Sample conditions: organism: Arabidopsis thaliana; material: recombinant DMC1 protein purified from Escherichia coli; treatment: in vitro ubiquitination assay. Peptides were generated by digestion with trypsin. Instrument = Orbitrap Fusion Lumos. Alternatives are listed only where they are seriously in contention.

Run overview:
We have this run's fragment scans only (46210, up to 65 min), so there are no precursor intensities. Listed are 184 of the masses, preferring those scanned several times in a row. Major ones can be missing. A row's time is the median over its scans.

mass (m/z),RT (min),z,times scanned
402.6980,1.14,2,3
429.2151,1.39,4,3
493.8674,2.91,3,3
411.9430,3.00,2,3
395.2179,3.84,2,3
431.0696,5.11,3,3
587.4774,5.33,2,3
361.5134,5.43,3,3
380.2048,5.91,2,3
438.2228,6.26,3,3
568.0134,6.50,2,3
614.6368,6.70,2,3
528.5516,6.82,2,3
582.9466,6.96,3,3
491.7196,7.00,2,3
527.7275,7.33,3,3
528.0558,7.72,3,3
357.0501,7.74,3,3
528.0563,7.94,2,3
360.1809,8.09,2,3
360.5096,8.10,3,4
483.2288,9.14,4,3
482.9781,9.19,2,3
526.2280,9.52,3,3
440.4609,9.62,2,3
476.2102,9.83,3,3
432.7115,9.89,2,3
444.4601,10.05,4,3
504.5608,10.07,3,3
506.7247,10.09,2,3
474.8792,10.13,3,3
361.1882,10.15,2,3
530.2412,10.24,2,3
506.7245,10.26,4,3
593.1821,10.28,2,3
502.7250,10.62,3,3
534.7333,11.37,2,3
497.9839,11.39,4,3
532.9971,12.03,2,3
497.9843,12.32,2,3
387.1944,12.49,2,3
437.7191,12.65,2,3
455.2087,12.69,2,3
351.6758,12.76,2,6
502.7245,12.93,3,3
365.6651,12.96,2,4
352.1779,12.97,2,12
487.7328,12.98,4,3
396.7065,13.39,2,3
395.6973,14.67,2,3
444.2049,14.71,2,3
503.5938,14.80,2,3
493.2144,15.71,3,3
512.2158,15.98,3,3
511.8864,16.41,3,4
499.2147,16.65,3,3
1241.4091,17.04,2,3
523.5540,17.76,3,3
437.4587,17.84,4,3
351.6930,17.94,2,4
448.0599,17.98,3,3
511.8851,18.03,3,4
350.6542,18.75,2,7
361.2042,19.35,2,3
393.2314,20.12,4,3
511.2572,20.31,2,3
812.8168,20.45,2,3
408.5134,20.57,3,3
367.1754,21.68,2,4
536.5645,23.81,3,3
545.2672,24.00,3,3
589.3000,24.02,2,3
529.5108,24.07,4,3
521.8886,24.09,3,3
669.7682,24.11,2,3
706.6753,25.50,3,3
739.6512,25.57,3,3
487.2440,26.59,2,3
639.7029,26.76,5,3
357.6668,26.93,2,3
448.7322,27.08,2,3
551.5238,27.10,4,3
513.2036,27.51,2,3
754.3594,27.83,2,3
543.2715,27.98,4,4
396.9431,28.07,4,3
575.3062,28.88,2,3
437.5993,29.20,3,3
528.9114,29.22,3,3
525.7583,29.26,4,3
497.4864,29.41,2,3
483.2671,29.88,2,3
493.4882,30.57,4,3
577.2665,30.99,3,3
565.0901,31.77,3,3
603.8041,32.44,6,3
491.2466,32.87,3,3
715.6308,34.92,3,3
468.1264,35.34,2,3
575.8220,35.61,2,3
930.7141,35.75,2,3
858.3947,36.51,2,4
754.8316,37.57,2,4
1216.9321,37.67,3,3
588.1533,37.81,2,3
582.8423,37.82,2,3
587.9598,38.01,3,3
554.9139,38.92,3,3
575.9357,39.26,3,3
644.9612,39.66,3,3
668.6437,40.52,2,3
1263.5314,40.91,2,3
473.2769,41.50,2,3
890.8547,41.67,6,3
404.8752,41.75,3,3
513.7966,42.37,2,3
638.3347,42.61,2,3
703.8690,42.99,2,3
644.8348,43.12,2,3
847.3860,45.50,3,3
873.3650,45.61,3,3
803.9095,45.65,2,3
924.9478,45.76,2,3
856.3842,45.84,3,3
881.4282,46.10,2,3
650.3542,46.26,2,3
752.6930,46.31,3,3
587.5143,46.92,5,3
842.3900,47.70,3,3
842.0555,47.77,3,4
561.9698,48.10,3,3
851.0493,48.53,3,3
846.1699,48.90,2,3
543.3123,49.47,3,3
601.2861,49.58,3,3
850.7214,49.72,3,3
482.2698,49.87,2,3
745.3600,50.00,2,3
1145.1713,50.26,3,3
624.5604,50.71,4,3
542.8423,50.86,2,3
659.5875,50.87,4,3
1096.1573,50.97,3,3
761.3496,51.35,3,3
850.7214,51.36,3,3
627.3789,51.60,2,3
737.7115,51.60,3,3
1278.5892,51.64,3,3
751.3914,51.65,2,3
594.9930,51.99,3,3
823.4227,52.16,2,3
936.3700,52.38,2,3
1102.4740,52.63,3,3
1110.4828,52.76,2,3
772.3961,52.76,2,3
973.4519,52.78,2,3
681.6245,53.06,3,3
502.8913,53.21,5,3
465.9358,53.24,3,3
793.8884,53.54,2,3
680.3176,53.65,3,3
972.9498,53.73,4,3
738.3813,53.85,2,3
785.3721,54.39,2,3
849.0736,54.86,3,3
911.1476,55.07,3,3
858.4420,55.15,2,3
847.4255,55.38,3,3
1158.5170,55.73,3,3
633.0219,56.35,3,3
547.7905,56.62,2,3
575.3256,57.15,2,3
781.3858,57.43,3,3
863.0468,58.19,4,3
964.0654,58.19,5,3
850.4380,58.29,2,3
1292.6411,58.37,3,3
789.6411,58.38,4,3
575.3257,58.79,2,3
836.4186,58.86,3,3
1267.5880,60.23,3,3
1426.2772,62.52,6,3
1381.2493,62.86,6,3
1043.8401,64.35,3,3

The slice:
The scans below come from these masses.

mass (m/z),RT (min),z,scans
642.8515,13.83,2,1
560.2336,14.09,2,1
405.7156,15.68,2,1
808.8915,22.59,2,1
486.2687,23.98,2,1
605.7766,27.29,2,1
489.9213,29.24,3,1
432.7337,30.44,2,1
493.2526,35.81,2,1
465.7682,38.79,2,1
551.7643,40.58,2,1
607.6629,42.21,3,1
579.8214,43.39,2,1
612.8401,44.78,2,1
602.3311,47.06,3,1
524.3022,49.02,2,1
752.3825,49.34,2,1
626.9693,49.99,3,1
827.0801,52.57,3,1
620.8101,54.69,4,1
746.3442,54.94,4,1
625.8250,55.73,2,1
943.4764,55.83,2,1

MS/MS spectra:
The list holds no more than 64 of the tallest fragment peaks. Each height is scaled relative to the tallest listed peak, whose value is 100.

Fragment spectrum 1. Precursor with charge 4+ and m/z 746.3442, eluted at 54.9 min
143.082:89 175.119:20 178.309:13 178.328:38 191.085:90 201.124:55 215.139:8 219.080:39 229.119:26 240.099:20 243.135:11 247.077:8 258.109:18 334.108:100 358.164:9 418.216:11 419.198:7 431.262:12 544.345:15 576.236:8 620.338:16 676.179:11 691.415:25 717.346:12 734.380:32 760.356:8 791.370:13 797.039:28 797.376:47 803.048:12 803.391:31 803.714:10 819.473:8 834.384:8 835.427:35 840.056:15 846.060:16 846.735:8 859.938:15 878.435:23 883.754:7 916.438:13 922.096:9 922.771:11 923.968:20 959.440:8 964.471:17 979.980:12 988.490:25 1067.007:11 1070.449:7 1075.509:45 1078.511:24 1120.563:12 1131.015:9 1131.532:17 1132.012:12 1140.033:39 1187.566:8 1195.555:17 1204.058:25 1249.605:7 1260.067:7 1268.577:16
Fragment assignments: y1 +R = 175.119, y5 = 620.338, y6 +N = 734.380, y7 +T = 835.427, y7²⁺ = 418.216, y8 +E = 964.471, y9 +N = 1078.511, y13²⁺ = 803.391, y14²⁺ +L = 859.938, y15²⁺ +Q = 923.968, y16²⁺ +E = 988.490, y17²⁺ +C[+71.0371] = 1075.509, y17³⁺ = 717.346, y18²⁺ +E = 1140.033, y18³⁺ = 760.356, y19²⁺ +Q = 1204.058, y19³⁺ = 803.048, y20²⁺ +E = 1268.577, y20³⁺ = 846.060, y21³⁺ +L = 883.754, y22³⁺ +D = 922.096, b2 +SM = 219.080, b3 +D = 334.108, b5 +LE = 576.236, y16-NH3²⁺ = 979.980, y17-NH3²⁺ = 1067.007, y19-NH3²⁺ = 1195.555, y20-NH3²⁺ = 1260.067, a2 = 191.085, internal DL-CO = 201.124, internal LE-CO = 215.139, internal DL = 229.119, internal EQ-H2O = 240.099, internal LE = 243.135, internal MD = 247.077, internal EQ = 258.109, internal DLE = 358.164
Rank 1: SMDLEQEC[+71.0371]EQLREELNETNSETKR (prob. 0.99)

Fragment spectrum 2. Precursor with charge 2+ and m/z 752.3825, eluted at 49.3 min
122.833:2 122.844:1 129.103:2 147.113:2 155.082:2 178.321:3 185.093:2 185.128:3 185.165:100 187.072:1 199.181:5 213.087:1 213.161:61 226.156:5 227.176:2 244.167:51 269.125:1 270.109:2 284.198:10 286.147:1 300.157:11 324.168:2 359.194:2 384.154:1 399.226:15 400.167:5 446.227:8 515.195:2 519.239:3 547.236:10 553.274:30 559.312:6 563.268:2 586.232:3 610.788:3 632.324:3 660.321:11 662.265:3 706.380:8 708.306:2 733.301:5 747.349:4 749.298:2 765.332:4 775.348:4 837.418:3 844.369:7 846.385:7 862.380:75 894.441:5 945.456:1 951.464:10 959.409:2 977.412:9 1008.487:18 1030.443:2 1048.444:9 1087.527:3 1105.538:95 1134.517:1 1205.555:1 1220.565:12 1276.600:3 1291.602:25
Fragment assignments: y1 +K = 147.113, y2 +P = 244.167, y3 +D = 359.194, y4 +S = 446.227, y5 +I = 559.312, y6 +F = 706.380, y7 +M = 837.418, y8 +G = 894.441, y9 +G = 951.464, y10 +G = 1008.487, y11 +P = 1105.538, y11²⁺ = 553.274, y12 +D = 1220.565, y12²⁺ = 610.788, y13 +A = 1291.602, b2 +VI = 213.161, b3 +A = 284.198, b4 +D = 399.226, b10 = 945.456, y1-H2O = 129.103, y2-H2O = 226.156, y11-H2O = 1087.527, a2 = 185.165, internal PG = 155.082, internal DP-CO = 185.093, internal IA = 185.128, internal AD = 187.072, internal DP = 213.087, internal PGGG = 269.125, internal DPG = 270.109, internal IAD = 300.157, internal PGGGM = 400.167, internal PGGGMF = 547.236
Rank 1: VIADPGGGMFISDPK (prob. 0.99)

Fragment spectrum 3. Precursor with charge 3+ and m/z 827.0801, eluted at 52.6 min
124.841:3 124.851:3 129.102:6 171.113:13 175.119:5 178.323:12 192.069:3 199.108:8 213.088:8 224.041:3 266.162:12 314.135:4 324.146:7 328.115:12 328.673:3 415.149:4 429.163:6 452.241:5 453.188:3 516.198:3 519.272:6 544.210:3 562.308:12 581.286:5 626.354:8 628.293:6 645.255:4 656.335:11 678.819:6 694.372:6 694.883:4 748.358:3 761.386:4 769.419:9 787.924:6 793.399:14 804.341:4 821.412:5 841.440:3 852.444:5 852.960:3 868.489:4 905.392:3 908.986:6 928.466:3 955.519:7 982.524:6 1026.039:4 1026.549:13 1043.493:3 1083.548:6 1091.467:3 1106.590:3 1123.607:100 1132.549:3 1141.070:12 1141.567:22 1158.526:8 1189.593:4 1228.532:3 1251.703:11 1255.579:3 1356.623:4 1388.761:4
Fragment assignments: y1 +R = 175.119, y4 +NMV = 519.272, y5 +H = 656.335, y5²⁺ = 328.673, y6 +L = 769.419, y7 +V = 868.489, y8 +S = 955.519, y9 +A = 1026.549, y10 +P = 1123.607, y10²⁺ = 562.308, y11 +K = 1251.703, y11²⁺ = 626.354, y12 +H = 1388.761, y12²⁺ = 694.883, y13²⁺ +W = 787.924, y14²⁺ +E = 852.444, y15²⁺ +L = 908.986, y16²⁺ +F = 982.524, y17²⁺ +S = 1026.039, y18²⁺ +D = 1083.548, y19²⁺ +D = 1141.070, y20²⁺ +P = 1189.593, y20³⁺ = 793.399, b2 +TP = 199.108, b3 +D = 314.135, b4 +D = 429.163, b5 +S = 516.198, b8 +FLE = 905.392, b9 +W = 1091.467, b10 +H = 1228.532, b11 +K = 1356.623, b11²⁺ = 678.819, y10-NH3 = 1106.590, y19-NH3²⁺ = 1132.549, b6-H2O = 645.255, a2 = 171.113, precursor-NH3³⁺ = 821.412, internal PD = 213.088, internal HK = 266.162, internal WH = 324.146, internal PDD = 328.115, internal PDDS = 415.149, internal WHK = 452.241, internal EWH = 453.188, internal EWHK = 581.286, y19²⁺ iso1 = 1141.567
Rank 1: TPDDSFLEWHKPASVLHNMVR (prob. 0.99)

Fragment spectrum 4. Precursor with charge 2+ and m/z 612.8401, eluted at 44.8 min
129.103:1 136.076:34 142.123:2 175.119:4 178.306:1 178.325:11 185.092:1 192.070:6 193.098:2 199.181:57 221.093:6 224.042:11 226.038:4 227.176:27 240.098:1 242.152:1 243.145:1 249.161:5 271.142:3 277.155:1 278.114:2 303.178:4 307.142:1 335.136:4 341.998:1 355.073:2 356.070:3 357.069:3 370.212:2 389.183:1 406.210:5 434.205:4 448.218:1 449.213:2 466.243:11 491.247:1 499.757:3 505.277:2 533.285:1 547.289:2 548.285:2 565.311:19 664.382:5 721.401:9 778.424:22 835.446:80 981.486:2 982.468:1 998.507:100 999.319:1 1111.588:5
Fragment assignments: y1 +R = 175.119, y3 +GA = 303.178, y4 +Y = 466.243, y5 +V = 565.311, y6 +V = 664.382, y7 +G = 721.401, y8 +G = 778.424, y9 +G = 835.446, y10 +Y = 998.507, y10²⁺ = 499.757, y11 +L = 1111.588, b2 +LL = 227.176, y4-NH3 = 449.213, y5-NH3 = 548.285, y10-NH3 = 981.486, y10-NH3²⁺ = 491.247, a2 = 199.181, internal YG-CO = 193.098, internal YG = 221.093, internal LY-CO = 249.161, internal GGGV = 271.142, internal LY = 277.155, internal YGG = 278.114, internal YGGG = 335.136, immonium Y = 136.076
Rank 1: LLYGGGVVYGAR (prob. 0.99)

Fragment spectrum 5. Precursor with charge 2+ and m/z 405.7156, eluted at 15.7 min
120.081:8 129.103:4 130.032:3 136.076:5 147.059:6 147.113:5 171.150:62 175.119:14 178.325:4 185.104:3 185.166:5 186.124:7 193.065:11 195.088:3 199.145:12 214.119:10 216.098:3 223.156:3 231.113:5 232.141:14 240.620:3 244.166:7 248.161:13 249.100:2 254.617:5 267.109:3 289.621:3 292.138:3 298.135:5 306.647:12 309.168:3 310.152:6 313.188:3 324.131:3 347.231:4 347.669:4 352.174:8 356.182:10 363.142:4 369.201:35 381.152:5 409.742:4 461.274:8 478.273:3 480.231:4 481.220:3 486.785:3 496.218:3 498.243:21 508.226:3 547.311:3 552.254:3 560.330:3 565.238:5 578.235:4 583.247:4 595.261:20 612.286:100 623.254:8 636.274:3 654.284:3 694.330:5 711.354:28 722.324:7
Fragment assignments: y1 +R = 175.119, y2 +G = 232.141, y3 +H = 369.201, y4 +E = 498.243, y5 +N = 612.286, y5²⁺ = 306.647, y6 +V = 711.354, y6²⁺ = 356.182, b2 +VV = 199.145, b3 +N = 313.188, y3-NH3 = 352.174, y4-H2O = 480.231, y4-NH3 = 481.220, y4-H2O²⁺ = 240.620, y5-NH3 = 595.261, y5-NH3²⁺ = 298.135, y6-NH3 = 694.330, y6-NH3²⁺ = 347.669, a2 = 171.150, internal VN-CO = 186.124, internal HG = 195.088, internal VN = 214.119, internal EH-H2O = 249.100, internal EH = 267.109, internal EHG = 324.131, internal NEH-H2O = 363.142, internal NEH = 381.152
Rank 1: VVNEHGR (prob. 0.99)

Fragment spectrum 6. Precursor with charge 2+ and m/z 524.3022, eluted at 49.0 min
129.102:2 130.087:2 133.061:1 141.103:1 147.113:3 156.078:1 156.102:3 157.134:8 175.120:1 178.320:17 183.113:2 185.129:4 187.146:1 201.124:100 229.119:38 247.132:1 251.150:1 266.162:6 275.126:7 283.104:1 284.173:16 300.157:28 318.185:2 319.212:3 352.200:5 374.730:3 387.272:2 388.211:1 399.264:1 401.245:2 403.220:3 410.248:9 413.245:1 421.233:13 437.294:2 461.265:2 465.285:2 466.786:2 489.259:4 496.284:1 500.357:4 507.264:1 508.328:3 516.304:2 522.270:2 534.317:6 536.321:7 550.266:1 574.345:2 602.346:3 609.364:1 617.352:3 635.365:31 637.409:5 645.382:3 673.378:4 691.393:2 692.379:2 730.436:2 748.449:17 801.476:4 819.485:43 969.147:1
Fragment assignments: y1 +K = 147.113, y2 +H = 284.173, y3 +H = 421.233, y4 +L = 534.317, y5 +T = 635.365, y5²⁺ = 318.185, y6 +I = 748.449, y6²⁺ = 374.730, y7 +A = 819.485, y7²⁺ = 410.248, y8²⁺ +I = 466.786, b2 +DI = 229.119, b3 +A = 300.157, b4 +I = 413.245, y1-H2O = 129.102, y1-NH3 = 130.087, y2-H2O = 266.162, y3-H2O = 403.220, y4-H2O = 516.304, y5-H2O = 617.352, y6-H2O = 730.436, y7-H2O = 801.476, y7-H2O²⁺ = 401.245, b5-H2O = 496.284, b6-H2O = 609.364, a2 = 201.124, internal IA-CO = 157.134, internal IA = 185.129, internal HH-CO = 247.132, internal LH = 251.150, internal HH = 275.126, internal TLH = 352.200, internal LHH = 388.211, internal IAIT = 399.264, internal ITLH = 465.285, internal TLHH = 489.259
Rank 1: DIAITLHHK (prob. 0.99)

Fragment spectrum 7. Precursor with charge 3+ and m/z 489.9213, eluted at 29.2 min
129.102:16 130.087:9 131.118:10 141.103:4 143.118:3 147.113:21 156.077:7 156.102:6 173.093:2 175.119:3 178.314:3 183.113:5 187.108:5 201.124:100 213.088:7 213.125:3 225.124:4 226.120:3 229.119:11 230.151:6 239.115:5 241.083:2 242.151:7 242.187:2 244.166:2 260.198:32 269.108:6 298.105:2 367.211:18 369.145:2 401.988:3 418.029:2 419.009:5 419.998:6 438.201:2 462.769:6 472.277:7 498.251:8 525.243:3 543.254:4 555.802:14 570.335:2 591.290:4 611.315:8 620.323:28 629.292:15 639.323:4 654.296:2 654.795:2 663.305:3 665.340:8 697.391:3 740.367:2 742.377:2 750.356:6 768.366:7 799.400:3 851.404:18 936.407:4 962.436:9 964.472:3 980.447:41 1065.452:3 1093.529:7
Fragment assignments: y1 +K = 147.113, y2 +I = 260.198, y4 +PD = 472.277, y6 +PQ = 697.391, y8²⁺ +AR = 462.769, y10²⁺ +GE = 555.802, y11²⁺ +E = 620.323, b2 +DI = 229.119, b10 = 1093.529, y1-H2O = 129.102, y1-NH3 = 130.087, y2-H2O = 242.187, y11-H2O²⁺ = 611.315, a2 = 201.124, internal PD = 213.088, internal PQ = 226.120, internal PQPD = 438.201
Rank 1: DIEGEARPQPDIK (prob. 0.99)

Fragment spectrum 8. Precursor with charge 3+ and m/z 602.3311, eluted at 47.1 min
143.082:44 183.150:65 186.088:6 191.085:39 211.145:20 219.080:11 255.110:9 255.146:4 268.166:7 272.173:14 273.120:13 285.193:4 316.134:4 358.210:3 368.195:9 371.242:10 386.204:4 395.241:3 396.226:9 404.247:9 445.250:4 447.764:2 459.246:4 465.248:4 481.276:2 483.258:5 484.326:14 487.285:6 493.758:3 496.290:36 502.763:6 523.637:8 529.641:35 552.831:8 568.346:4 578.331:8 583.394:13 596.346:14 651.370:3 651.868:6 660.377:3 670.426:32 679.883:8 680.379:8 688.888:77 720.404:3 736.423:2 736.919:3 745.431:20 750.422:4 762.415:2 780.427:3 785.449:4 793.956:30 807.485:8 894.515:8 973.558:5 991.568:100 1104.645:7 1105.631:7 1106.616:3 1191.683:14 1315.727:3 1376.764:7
Fragment assignments: y2 +PR = 272.173, y3 +V = 371.242, y4 +I = 484.326, y5 +V = 583.394, y6 +S = 670.426, y7 +H = 807.485, y7²⁺ = 404.247, y8 +S = 894.515, y8²⁺ = 447.764, y9 +P = 991.568, y9²⁺ = 496.290, y10²⁺ +L = 552.831, y11 +S = 1191.683, y11²⁺ = 596.346, y12²⁺ +Q = 660.377, y13 +G = 1376.764, y13²⁺ = 688.888, y14²⁺ +I = 745.431, y15²⁺ +P = 793.956, y15³⁺ = 529.641, b2 +SM = 219.080, b3 +P = 316.134, y2-NH3 = 255.146, y7-H2O²⁺ = 395.241, y9-H2O = 973.558, y9-H2O²⁺ = 487.285, y12-H2O²⁺ = 651.370, y12-NH3²⁺ = 651.868, y13-H2O²⁺ = 679.883, y13-NH3²⁺ = 680.379, y14-H2O²⁺ = 736.423, y14-NH3²⁺ = 736.919, y15-NH3²⁺ = 785.449, a2 = 191.085, internal PI-CO = 183.150, internal GQ = 186.088, internal PI = 211.145, internal GQS-H2O = 255.110, internal PIG = 268.166, internal GQS = 273.120, internal IGQS = 386.204, internal PIGQ = 396.226, internal PIGQS = 483.258
Rank 1: SMPIGQSLPSHSVIVPR (prob. 0.99)

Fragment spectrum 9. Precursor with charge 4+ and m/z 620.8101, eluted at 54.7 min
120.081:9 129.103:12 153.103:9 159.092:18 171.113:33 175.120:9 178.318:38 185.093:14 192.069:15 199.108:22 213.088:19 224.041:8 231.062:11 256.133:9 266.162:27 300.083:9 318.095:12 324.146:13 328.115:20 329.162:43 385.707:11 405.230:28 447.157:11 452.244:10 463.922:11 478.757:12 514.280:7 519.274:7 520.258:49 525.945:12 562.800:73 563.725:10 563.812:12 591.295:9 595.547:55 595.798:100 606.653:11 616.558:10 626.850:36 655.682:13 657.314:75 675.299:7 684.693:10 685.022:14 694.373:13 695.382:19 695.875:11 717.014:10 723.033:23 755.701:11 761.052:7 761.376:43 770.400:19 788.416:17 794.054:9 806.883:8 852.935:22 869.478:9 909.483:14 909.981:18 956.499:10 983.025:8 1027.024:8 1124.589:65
Against scan 3, the neutral mass is about 0.99 Da heavier. The peaks in common include that scan's b2 and y1. Shifted by that mass, divided by the ion's charge: scan 3's y4 to 520.258, y5 to 657.314, y5²⁺ to 329.162, y6 to 770.400, y7 to 869.478.
Fragment assignments: y1 +R = 175.120, y3 +MV = 405.230, y4 +N[+0.9840] = 520.258, y5 +H = 657.314, y5²⁺ = 329.162, y6 +L = 770.400, y6²⁺ = 385.707, y7 +V = 869.478, y8 +S = 956.499, y8²⁺ = 478.757, y9²⁺ +A = 514.280, y10 +P = 1124.589, y10²⁺ = 562.800, y11²⁺ +K = 626.850, y12²⁺ +H = 695.382, y12³⁺ = 463.922, y13²⁺ +W = 788.416, y13³⁺ = 525.945, y14²⁺ +E = 852.935, y15²⁺ +L = 909.483, y15³⁺ = 606.653, y16²⁺ +F = 983.025, y16³⁺ = 655.682, y17³⁺ +S = 684.693, y18³⁺ +D = 723.033, y19³⁺ +D = 761.376, y20⁴⁺ +P = 595.547, b2 +TP = 199.108, a2 = 171.113, precursor-NH3⁴⁺ = 616.558, internal PD-CO = 185.093, internal PD = 213.088, internal DD = 231.062, internal PAS = 256.133, internal HK = 266.162, internal DDS-H2O = 300.083, internal DDS = 318.095, internal WH = 324.146, internal PDD = 328.115, internal WHK = 452.244, internal PDDSFL = 675.299, immonium F = 120.081, immonium W = 159.092, y20⁴⁺ iso1 = 595.798, y17³⁺ iso1 = 685.022, y15²⁺ iso1 = 909.981
Rank 1: TPDDSFLEWHKPASVLHN[+0.9840]MVR (prob. 0.98)

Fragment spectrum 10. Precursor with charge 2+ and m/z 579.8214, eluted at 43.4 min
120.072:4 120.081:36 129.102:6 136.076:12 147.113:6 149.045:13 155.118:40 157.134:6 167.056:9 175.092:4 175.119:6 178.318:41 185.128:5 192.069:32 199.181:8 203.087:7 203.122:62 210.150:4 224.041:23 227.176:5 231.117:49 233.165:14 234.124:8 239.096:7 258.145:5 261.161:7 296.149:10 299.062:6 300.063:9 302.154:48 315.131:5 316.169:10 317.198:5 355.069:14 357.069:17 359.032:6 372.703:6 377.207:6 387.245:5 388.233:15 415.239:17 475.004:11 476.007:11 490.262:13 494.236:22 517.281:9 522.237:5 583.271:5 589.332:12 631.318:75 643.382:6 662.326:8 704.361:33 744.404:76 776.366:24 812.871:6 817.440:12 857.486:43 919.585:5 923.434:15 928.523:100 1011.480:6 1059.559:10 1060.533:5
Fragment assignments: y1 +R = 175.119, y3 +AA = 317.198, y4 +A = 388.233, y6 +NE = 631.318, y7 +I = 744.404, y7²⁺ = 372.703, y8 +L = 857.486, y9 +A = 928.523, y10 +M = 1059.559, b2 +VM = 231.117, b3 +A = 302.154, b4 +L = 415.239, a2 = 203.122, a4 = 387.245, internal AL-CO = 157.134, internal MA-CO = 175.092, internal AL = 185.128, internal LI-CO = 199.181, internal MA = 203.087, internal LI = 227.176, internal NEA = 315.131, internal MAL = 316.169
Rank 1: VMALINEAAAR (prob. 0.99)
Likely also present: LHGGEPANFLDVGGGATK/3 at m/z 580.63, with y1 = 147.113, y6 = 490.262, b5 = 494.236, y7 = 589.332, b7 = 662.326, y8 = 704.361, b8 = 776.366, y9 = 817.440, b9 = 923.434

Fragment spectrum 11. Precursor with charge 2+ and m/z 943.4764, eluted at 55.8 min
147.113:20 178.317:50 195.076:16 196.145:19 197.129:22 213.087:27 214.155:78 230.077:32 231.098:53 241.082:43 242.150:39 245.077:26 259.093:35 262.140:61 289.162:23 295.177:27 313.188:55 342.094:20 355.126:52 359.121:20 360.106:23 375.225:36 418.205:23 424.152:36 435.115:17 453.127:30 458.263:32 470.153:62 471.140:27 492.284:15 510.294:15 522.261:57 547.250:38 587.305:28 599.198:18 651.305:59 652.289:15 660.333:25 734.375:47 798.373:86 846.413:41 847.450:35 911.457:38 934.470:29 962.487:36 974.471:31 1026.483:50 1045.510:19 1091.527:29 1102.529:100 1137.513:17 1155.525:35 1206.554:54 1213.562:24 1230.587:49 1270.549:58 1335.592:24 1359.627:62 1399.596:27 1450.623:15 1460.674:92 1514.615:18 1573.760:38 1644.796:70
Fragment assignments: y2 +NR = 289.162, y3 +E = 418.205, y4 +E = 547.250, y5 +L = 660.333, y6 +W = 846.413, y7 +Q = 974.471, y8 +A = 1045.510, y9 +G = 1102.529, y10 +Q = 1230.587, y11 +E = 1359.627, y12 +T = 1460.674, y13 +L = 1573.760, y14 +A = 1644.796, b2 +QI = 242.150, b3 +A = 313.188, y10-NH3 = 1213.562, b3-H2O = 295.177, b5-NH3 = 510.294, a2 = 214.155, precursor-H2O²⁺ = 934.470
Rank 1: QIALTEQGAQWLEENR (prob. 0.99)
Likely also present: EENDEDEDLFEM[+15.9949]IDK/2 at m/z 943.88, with y1 = 147.113, b2 = 259.093, y2 = 262.140, y3 = 375.225, y4 = 522.261, y5 = 651.305, y6 = 798.373, y7 = 911.457, y8 = 1026.483, y9 = 1155.525, y10 = 1270.549, y11 = 1399.596, y12 = 1514.615

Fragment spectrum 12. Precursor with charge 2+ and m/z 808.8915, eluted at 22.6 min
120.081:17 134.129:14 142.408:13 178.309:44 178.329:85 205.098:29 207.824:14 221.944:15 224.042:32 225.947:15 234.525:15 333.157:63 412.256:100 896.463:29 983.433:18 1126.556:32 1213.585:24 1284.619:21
Fragment assignments: y4 = 412.256, y8 = 896.463, y10 +TE = 1126.556, y11 +S = 1213.585, y12 +A = 1284.619, b2 +GF = 205.098, b3 +Q = 333.157, immonium F = 120.081
Rank 1: GFQASTEQQNNPPAK (prob. 0.90)

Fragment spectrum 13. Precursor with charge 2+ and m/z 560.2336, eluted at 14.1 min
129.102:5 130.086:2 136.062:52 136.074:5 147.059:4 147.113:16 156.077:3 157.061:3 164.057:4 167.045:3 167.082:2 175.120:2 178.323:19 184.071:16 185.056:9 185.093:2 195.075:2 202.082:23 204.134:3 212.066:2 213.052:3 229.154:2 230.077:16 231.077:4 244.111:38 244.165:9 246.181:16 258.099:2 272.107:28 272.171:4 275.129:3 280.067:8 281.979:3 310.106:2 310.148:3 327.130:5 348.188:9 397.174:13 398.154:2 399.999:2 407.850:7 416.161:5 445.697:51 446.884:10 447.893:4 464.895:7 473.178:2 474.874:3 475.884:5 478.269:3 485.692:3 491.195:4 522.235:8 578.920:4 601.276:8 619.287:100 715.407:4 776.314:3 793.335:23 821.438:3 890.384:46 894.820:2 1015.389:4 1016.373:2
Fragment assignments: y1 +K = 147.113, y2 +G = 204.134, y4 +GS = 348.188, y5 +C[+71.0371] = 522.235, y6 +P = 619.287, y6²⁺ = 310.148, y7 +C[+71.0371] = 793.335, y7²⁺ = 397.174, y8 +P = 890.384, y8²⁺ = 445.697, b2 +ND = 230.077, b3 +P = 327.130, y1-H2O = 129.102, y1-NH3 = 130.086, y6-H2O = 601.276, y7-NH3 = 776.314, b2-H2O = 212.066, b2-NH3 = 213.052, b3-NH3 = 310.106, a2 = 202.082, internal PC[+71.0371]-CO = 244.111, internal PC[+71.0371] = 272.107, internal PC[+71.0371]GS = 416.161, internal PC[+71.0371]GSG = 473.178
Rank 1: NDPC[+71.0371]PC[+71.0371]GSGK (prob. 0.99)

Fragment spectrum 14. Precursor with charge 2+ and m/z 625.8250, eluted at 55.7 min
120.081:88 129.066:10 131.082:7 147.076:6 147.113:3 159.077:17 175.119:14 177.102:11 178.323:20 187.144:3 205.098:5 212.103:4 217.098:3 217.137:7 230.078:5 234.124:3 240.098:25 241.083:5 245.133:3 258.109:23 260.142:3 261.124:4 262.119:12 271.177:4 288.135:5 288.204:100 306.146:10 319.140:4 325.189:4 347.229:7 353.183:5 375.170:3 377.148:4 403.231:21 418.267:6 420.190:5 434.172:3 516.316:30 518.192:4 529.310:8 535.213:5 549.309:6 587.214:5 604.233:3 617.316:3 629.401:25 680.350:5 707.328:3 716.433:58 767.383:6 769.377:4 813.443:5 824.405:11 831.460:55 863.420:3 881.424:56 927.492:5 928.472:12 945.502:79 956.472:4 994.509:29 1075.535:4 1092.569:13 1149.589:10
Fragment assignments: y1 +R = 175.119, y2 +I = 288.204, y3 +D = 403.231, y4 +L = 516.316, y5 +L = 629.401, y6 +S = 716.433, y7 +D = 831.460, y8 +N = 945.502, y9 +F = 1092.569, y10 +G = 1149.589, b2 +TG = 159.077, b3 +F = 306.146, b4 +N = 420.190, b5 +D = 535.213, y2-NH3 = 271.177, y7-H2O = 813.443, y8-H2O = 927.492, y8-NH3 = 928.472, y9-NH3 = 1075.535, b3-H2O = 288.135, b5-NH3 = 518.192, b6-H2O = 604.233, a2 = 131.082, precursor-NH3²⁺ = 617.316, internal GF-CO = 177.102, internal GF = 205.098, internal ND = 230.078, internal FN-CO = 234.124, internal FN = 262.119, internal GFN = 319.140, internal FND = 377.148, immonium F = 120.081
Rank 1: TGFNDSLLDIR (prob. 0.99)

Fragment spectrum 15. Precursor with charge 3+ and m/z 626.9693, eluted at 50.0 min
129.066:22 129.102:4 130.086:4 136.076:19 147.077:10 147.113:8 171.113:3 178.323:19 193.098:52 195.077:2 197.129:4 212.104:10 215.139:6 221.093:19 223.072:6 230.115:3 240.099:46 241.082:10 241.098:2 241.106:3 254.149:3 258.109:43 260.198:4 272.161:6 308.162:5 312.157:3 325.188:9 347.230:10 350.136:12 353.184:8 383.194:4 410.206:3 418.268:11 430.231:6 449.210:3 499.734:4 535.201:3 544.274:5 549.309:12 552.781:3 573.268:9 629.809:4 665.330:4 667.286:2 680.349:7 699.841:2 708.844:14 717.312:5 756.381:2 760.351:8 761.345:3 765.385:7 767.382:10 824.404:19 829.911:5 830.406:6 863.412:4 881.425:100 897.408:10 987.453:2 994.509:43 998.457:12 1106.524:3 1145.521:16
Fragment assignments: y1 +K = 147.113, y4 +PGE = 430.231, y5 +N = 544.274, y7 +TD = 760.351, y8 +H = 897.408, y8²⁺ = 449.210, y9 +T = 998.457, y9²⁺ = 499.734, y10 +F = 1145.521, y10²⁺ = 573.268, y11²⁺ +I = 629.809, y12²⁺ +A = 665.330, y13²⁺ +S = 708.844, y14²⁺ +I = 765.385, y15²⁺ +E = 829.911, b2 +GY = 221.093, b3 +E = 350.136, y1-H2O = 129.102, y1-NH3 = 130.086, y13-H2O²⁺ = 699.841, y14-H2O²⁺ = 756.381, a2 = 193.098, internal NP = 212.104, internal ISA-H2O = 254.149, internal ISA = 272.161, immonium Y = 136.076, y15²⁺ iso1 = 830.406
Rank 1: GYEISAIFTHTDNPGEK (prob. 0.99)

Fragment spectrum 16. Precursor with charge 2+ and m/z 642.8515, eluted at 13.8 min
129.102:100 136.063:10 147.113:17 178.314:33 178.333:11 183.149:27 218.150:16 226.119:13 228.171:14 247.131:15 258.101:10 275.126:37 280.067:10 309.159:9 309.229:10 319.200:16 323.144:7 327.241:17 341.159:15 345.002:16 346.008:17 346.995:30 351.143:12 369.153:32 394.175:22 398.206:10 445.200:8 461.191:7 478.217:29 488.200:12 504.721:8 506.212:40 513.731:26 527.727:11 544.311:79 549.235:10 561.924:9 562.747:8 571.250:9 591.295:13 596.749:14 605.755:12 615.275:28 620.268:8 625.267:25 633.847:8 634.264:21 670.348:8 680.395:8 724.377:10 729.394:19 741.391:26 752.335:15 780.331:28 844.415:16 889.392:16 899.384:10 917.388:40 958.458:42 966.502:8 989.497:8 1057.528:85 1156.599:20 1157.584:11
Fragment assignments: y1 +K = 147.113, y2 +A = 218.150, y3 +T = 319.200, y5 +PQ = 544.311, y7 +NA = 729.394, y8 +D = 844.415, y9 +N = 958.458, y10 +V = 1057.528, y11 +V = 1156.599, b2 +KV = 228.171, b3 +V = 327.241, b6 +NDN = 670.348, b7 +A = 741.391, b9 +PQ = 966.502, y1-H2O = 129.102, b3-H2O = 309.229, precursor-H2O²⁺ = 633.847, internal APQT = 398.206
Rank 1: KVVNDNAPQTAK (prob. 0.99)

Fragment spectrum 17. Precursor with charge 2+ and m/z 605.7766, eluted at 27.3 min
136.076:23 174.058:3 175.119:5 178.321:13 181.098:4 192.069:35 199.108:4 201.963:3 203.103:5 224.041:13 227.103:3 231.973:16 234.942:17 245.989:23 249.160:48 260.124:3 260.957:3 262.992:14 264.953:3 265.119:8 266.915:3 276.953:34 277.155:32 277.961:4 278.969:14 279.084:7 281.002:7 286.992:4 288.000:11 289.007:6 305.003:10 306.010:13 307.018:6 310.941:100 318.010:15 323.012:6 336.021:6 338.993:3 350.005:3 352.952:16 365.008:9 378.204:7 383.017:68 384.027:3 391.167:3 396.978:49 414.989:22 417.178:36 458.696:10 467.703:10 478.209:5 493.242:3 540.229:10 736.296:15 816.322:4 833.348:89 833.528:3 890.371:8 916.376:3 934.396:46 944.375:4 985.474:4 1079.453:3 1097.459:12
Fragment assignments: y1 +R = 175.119, y3 +C[+71.0371]E = 478.209, y5 +EE = 736.296, y6 +P = 833.348, y6²⁺ = 417.178, y7 +T = 934.396, y7²⁺ = 467.703, y8 +Y = 1097.459, b2 +IY = 277.155, b3 +T = 378.204, y6-NH3 = 816.322, y7-H2O²⁺ = 458.696, y8-H2O = 1079.453, y8-H2O²⁺ = 540.229, a2 = 249.160, immonium Y = 136.076
Rank 1: IYTPEEC[+71.0371]ER (prob. 0.99)

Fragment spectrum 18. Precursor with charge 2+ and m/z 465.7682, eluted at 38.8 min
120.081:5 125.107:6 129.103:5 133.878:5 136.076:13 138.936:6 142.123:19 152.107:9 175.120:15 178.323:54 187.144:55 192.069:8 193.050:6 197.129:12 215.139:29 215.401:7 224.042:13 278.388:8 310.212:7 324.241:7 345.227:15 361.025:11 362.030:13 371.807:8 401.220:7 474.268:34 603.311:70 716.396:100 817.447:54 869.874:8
Fragment assignments: y1 +R = 175.120, y3 +AV = 345.227, y4 +E = 474.268, y5 +E = 603.311, y6 +L = 716.396, y7 +T = 817.447, b2 +LT = 215.139, b2-H2O = 197.129, b3-H2O = 310.212, a2 = 187.144
Rank 1: LTLEEAVR (prob. 0.99)

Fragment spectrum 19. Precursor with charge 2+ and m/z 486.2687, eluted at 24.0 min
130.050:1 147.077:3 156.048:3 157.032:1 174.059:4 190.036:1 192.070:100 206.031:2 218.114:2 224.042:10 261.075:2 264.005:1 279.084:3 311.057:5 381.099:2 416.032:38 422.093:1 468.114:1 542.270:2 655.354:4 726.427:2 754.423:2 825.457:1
Fragment assignments: y1 +Q = 147.077, y2 +A = 218.114, b6 = 542.270, b7 +I = 655.354, b8 +V = 754.423, b9 +A = 825.457, y1-NH3 = 130.050, a8 = 726.427
Rank 1: RADAGAIVAQ (prob. 0.85)

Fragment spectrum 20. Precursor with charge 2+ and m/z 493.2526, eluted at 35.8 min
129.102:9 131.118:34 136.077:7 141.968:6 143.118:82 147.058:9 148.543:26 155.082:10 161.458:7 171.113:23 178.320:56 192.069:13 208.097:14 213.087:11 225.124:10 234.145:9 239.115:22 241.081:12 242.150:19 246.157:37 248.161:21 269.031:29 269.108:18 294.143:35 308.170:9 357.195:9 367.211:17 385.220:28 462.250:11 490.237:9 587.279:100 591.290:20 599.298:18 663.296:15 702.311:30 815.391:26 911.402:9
Fragment assignments: y2 +AR = 246.157, y5 +PED = 587.279, y5²⁺ = 294.143, y6 +D = 702.311, y7 +L = 815.391, b2 +GI = 171.113, a2 = 143.118, internal DP = 213.087
Rank 1: GILDPEDAR (prob. 0.75)

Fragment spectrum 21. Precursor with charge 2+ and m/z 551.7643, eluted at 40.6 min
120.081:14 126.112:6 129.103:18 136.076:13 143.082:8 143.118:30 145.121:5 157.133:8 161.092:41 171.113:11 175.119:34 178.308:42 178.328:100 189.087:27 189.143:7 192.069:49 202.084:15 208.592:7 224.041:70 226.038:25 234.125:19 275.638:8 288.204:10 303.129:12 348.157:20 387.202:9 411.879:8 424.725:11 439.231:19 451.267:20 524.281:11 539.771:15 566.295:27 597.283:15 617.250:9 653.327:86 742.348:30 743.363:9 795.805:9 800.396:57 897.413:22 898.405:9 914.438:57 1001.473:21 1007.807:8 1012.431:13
Fragment assignments: y1 +R = 175.119, y4 +VEY = 566.295, y6 +YA = 800.396, y7 +N = 914.438, y8 +S = 1001.473, b2 +TS = 189.087, b3 +N = 303.129, y7-NH3 = 897.413, a2 = 161.092, immonium Y = 136.076
Rank 1: TSNYAVEYR (prob. 0.99)

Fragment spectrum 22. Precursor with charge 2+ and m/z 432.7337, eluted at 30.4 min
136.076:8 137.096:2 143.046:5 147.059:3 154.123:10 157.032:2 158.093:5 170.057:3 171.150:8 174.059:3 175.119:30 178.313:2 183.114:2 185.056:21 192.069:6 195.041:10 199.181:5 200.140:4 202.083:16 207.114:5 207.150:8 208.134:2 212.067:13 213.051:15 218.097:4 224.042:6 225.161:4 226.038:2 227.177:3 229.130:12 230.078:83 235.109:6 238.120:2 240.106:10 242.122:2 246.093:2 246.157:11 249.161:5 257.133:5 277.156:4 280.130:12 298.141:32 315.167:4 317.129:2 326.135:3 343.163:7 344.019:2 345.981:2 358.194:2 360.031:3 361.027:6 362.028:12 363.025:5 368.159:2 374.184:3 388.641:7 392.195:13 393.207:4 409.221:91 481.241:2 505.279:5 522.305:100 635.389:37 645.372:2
Fragment assignments: y1 +R = 175.119, y2 +A = 246.157, y3 +Y = 409.221, y4 +I = 522.305, y5 +I = 635.389, b2 +DN = 230.078, b3 +I = 343.163, y1-NH3 = 158.093, y2-NH3 = 229.130, y3-NH3 = 392.195, y4-NH3 = 505.279, b2-H2O = 212.067, b2-NH3 = 213.051, b3-NH3 = 326.135, a2 = 202.083, a3 = 315.167, internal II-CO = 199.181, internal YA-CO = 207.114, internal II = 227.177, internal YA = 235.109, internal IY-CO = 249.161, internal IY = 277.156, immonium Y = 136.076
Rank 1: DNIIYAR (prob. 0.99)

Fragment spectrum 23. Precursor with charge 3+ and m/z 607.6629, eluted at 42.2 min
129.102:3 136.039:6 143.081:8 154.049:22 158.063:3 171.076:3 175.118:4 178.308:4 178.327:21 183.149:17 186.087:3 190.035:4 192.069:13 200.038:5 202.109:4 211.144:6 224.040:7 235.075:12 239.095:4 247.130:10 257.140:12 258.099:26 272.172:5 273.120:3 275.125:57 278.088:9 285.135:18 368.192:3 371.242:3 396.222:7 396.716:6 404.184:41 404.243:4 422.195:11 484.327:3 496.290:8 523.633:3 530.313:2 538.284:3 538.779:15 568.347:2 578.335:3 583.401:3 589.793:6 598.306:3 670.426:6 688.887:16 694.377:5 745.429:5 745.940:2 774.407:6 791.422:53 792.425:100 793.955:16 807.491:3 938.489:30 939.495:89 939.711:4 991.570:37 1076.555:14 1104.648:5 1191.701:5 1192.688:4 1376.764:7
Relative to scan 8, the neutral mass is about 16.00 Da heavier. Shared peaks include scan 8's y7²⁺, y9, y9²⁺, y11, y13, y13²⁺, y14²⁺ and y15²⁺. Shifted by that mass: scan 8's b2 to 235.075.
Fragment assignments: y1 +R = 175.118, y2 +P = 272.172, y3 +V = 371.242, y4 +I = 484.327, y5 +V = 583.401, y6 +S = 670.426, y7 +H = 807.491, y7²⁺ = 404.243, y9 +PS = 991.570, y9²⁺ = 496.290, y10 +L = 1104.648, y11 +S = 1191.701, y13 +GQ = 1376.764, y13²⁺ = 688.887, y14²⁺ +I = 745.429, y15²⁺ +P = 793.955, b2 +SM[+15.9949] = 235.075, b2-CH4SO = 171.076
Rank 1: SM[+15.9949]PIGQSLPSHSVIVPR (prob. 0.99)

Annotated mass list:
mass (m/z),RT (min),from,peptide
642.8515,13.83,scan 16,KVVNDNAPQTAK
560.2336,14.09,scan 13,NDPC[+71.0371]PC[+71.0371]GSGK
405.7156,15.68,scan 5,VVNEHGR
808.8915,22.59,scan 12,GFQASTEQQNNPPAK
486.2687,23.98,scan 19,RADAGAIVAQ
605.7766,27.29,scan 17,IYTPEEC[+71.0371]ER
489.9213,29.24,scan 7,DIEGEARPQPDIK
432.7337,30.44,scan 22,DNIIYAR
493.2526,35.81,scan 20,GILDPEDAR (uncertain)
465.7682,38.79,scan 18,LTLEEAVR
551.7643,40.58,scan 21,TSNYAVEYR
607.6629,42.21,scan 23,SM[+15.9949]PIGQSLPSHSVIVPR
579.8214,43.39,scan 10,VMALINEAAAR
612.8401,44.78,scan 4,LLYGGGVVYGAR
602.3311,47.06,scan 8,SMPIGQSLPSHSVIVPR
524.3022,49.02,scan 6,DIAITLHHK
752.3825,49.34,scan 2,VIADPGGGMFISDPK
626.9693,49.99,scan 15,GYEISAIFTHTDNPGEK
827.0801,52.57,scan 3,TPDDSFLEWHKPASVLHNMVR
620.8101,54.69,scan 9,TPDDSFLEWHKPASVLHN[+0.9840]MVR
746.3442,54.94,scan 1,SMDLEQEC[+71.0371]EQLREELNETNSETKR
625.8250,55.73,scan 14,TGFNDSLLDIR
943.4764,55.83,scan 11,QIALTEQGAQWLEENR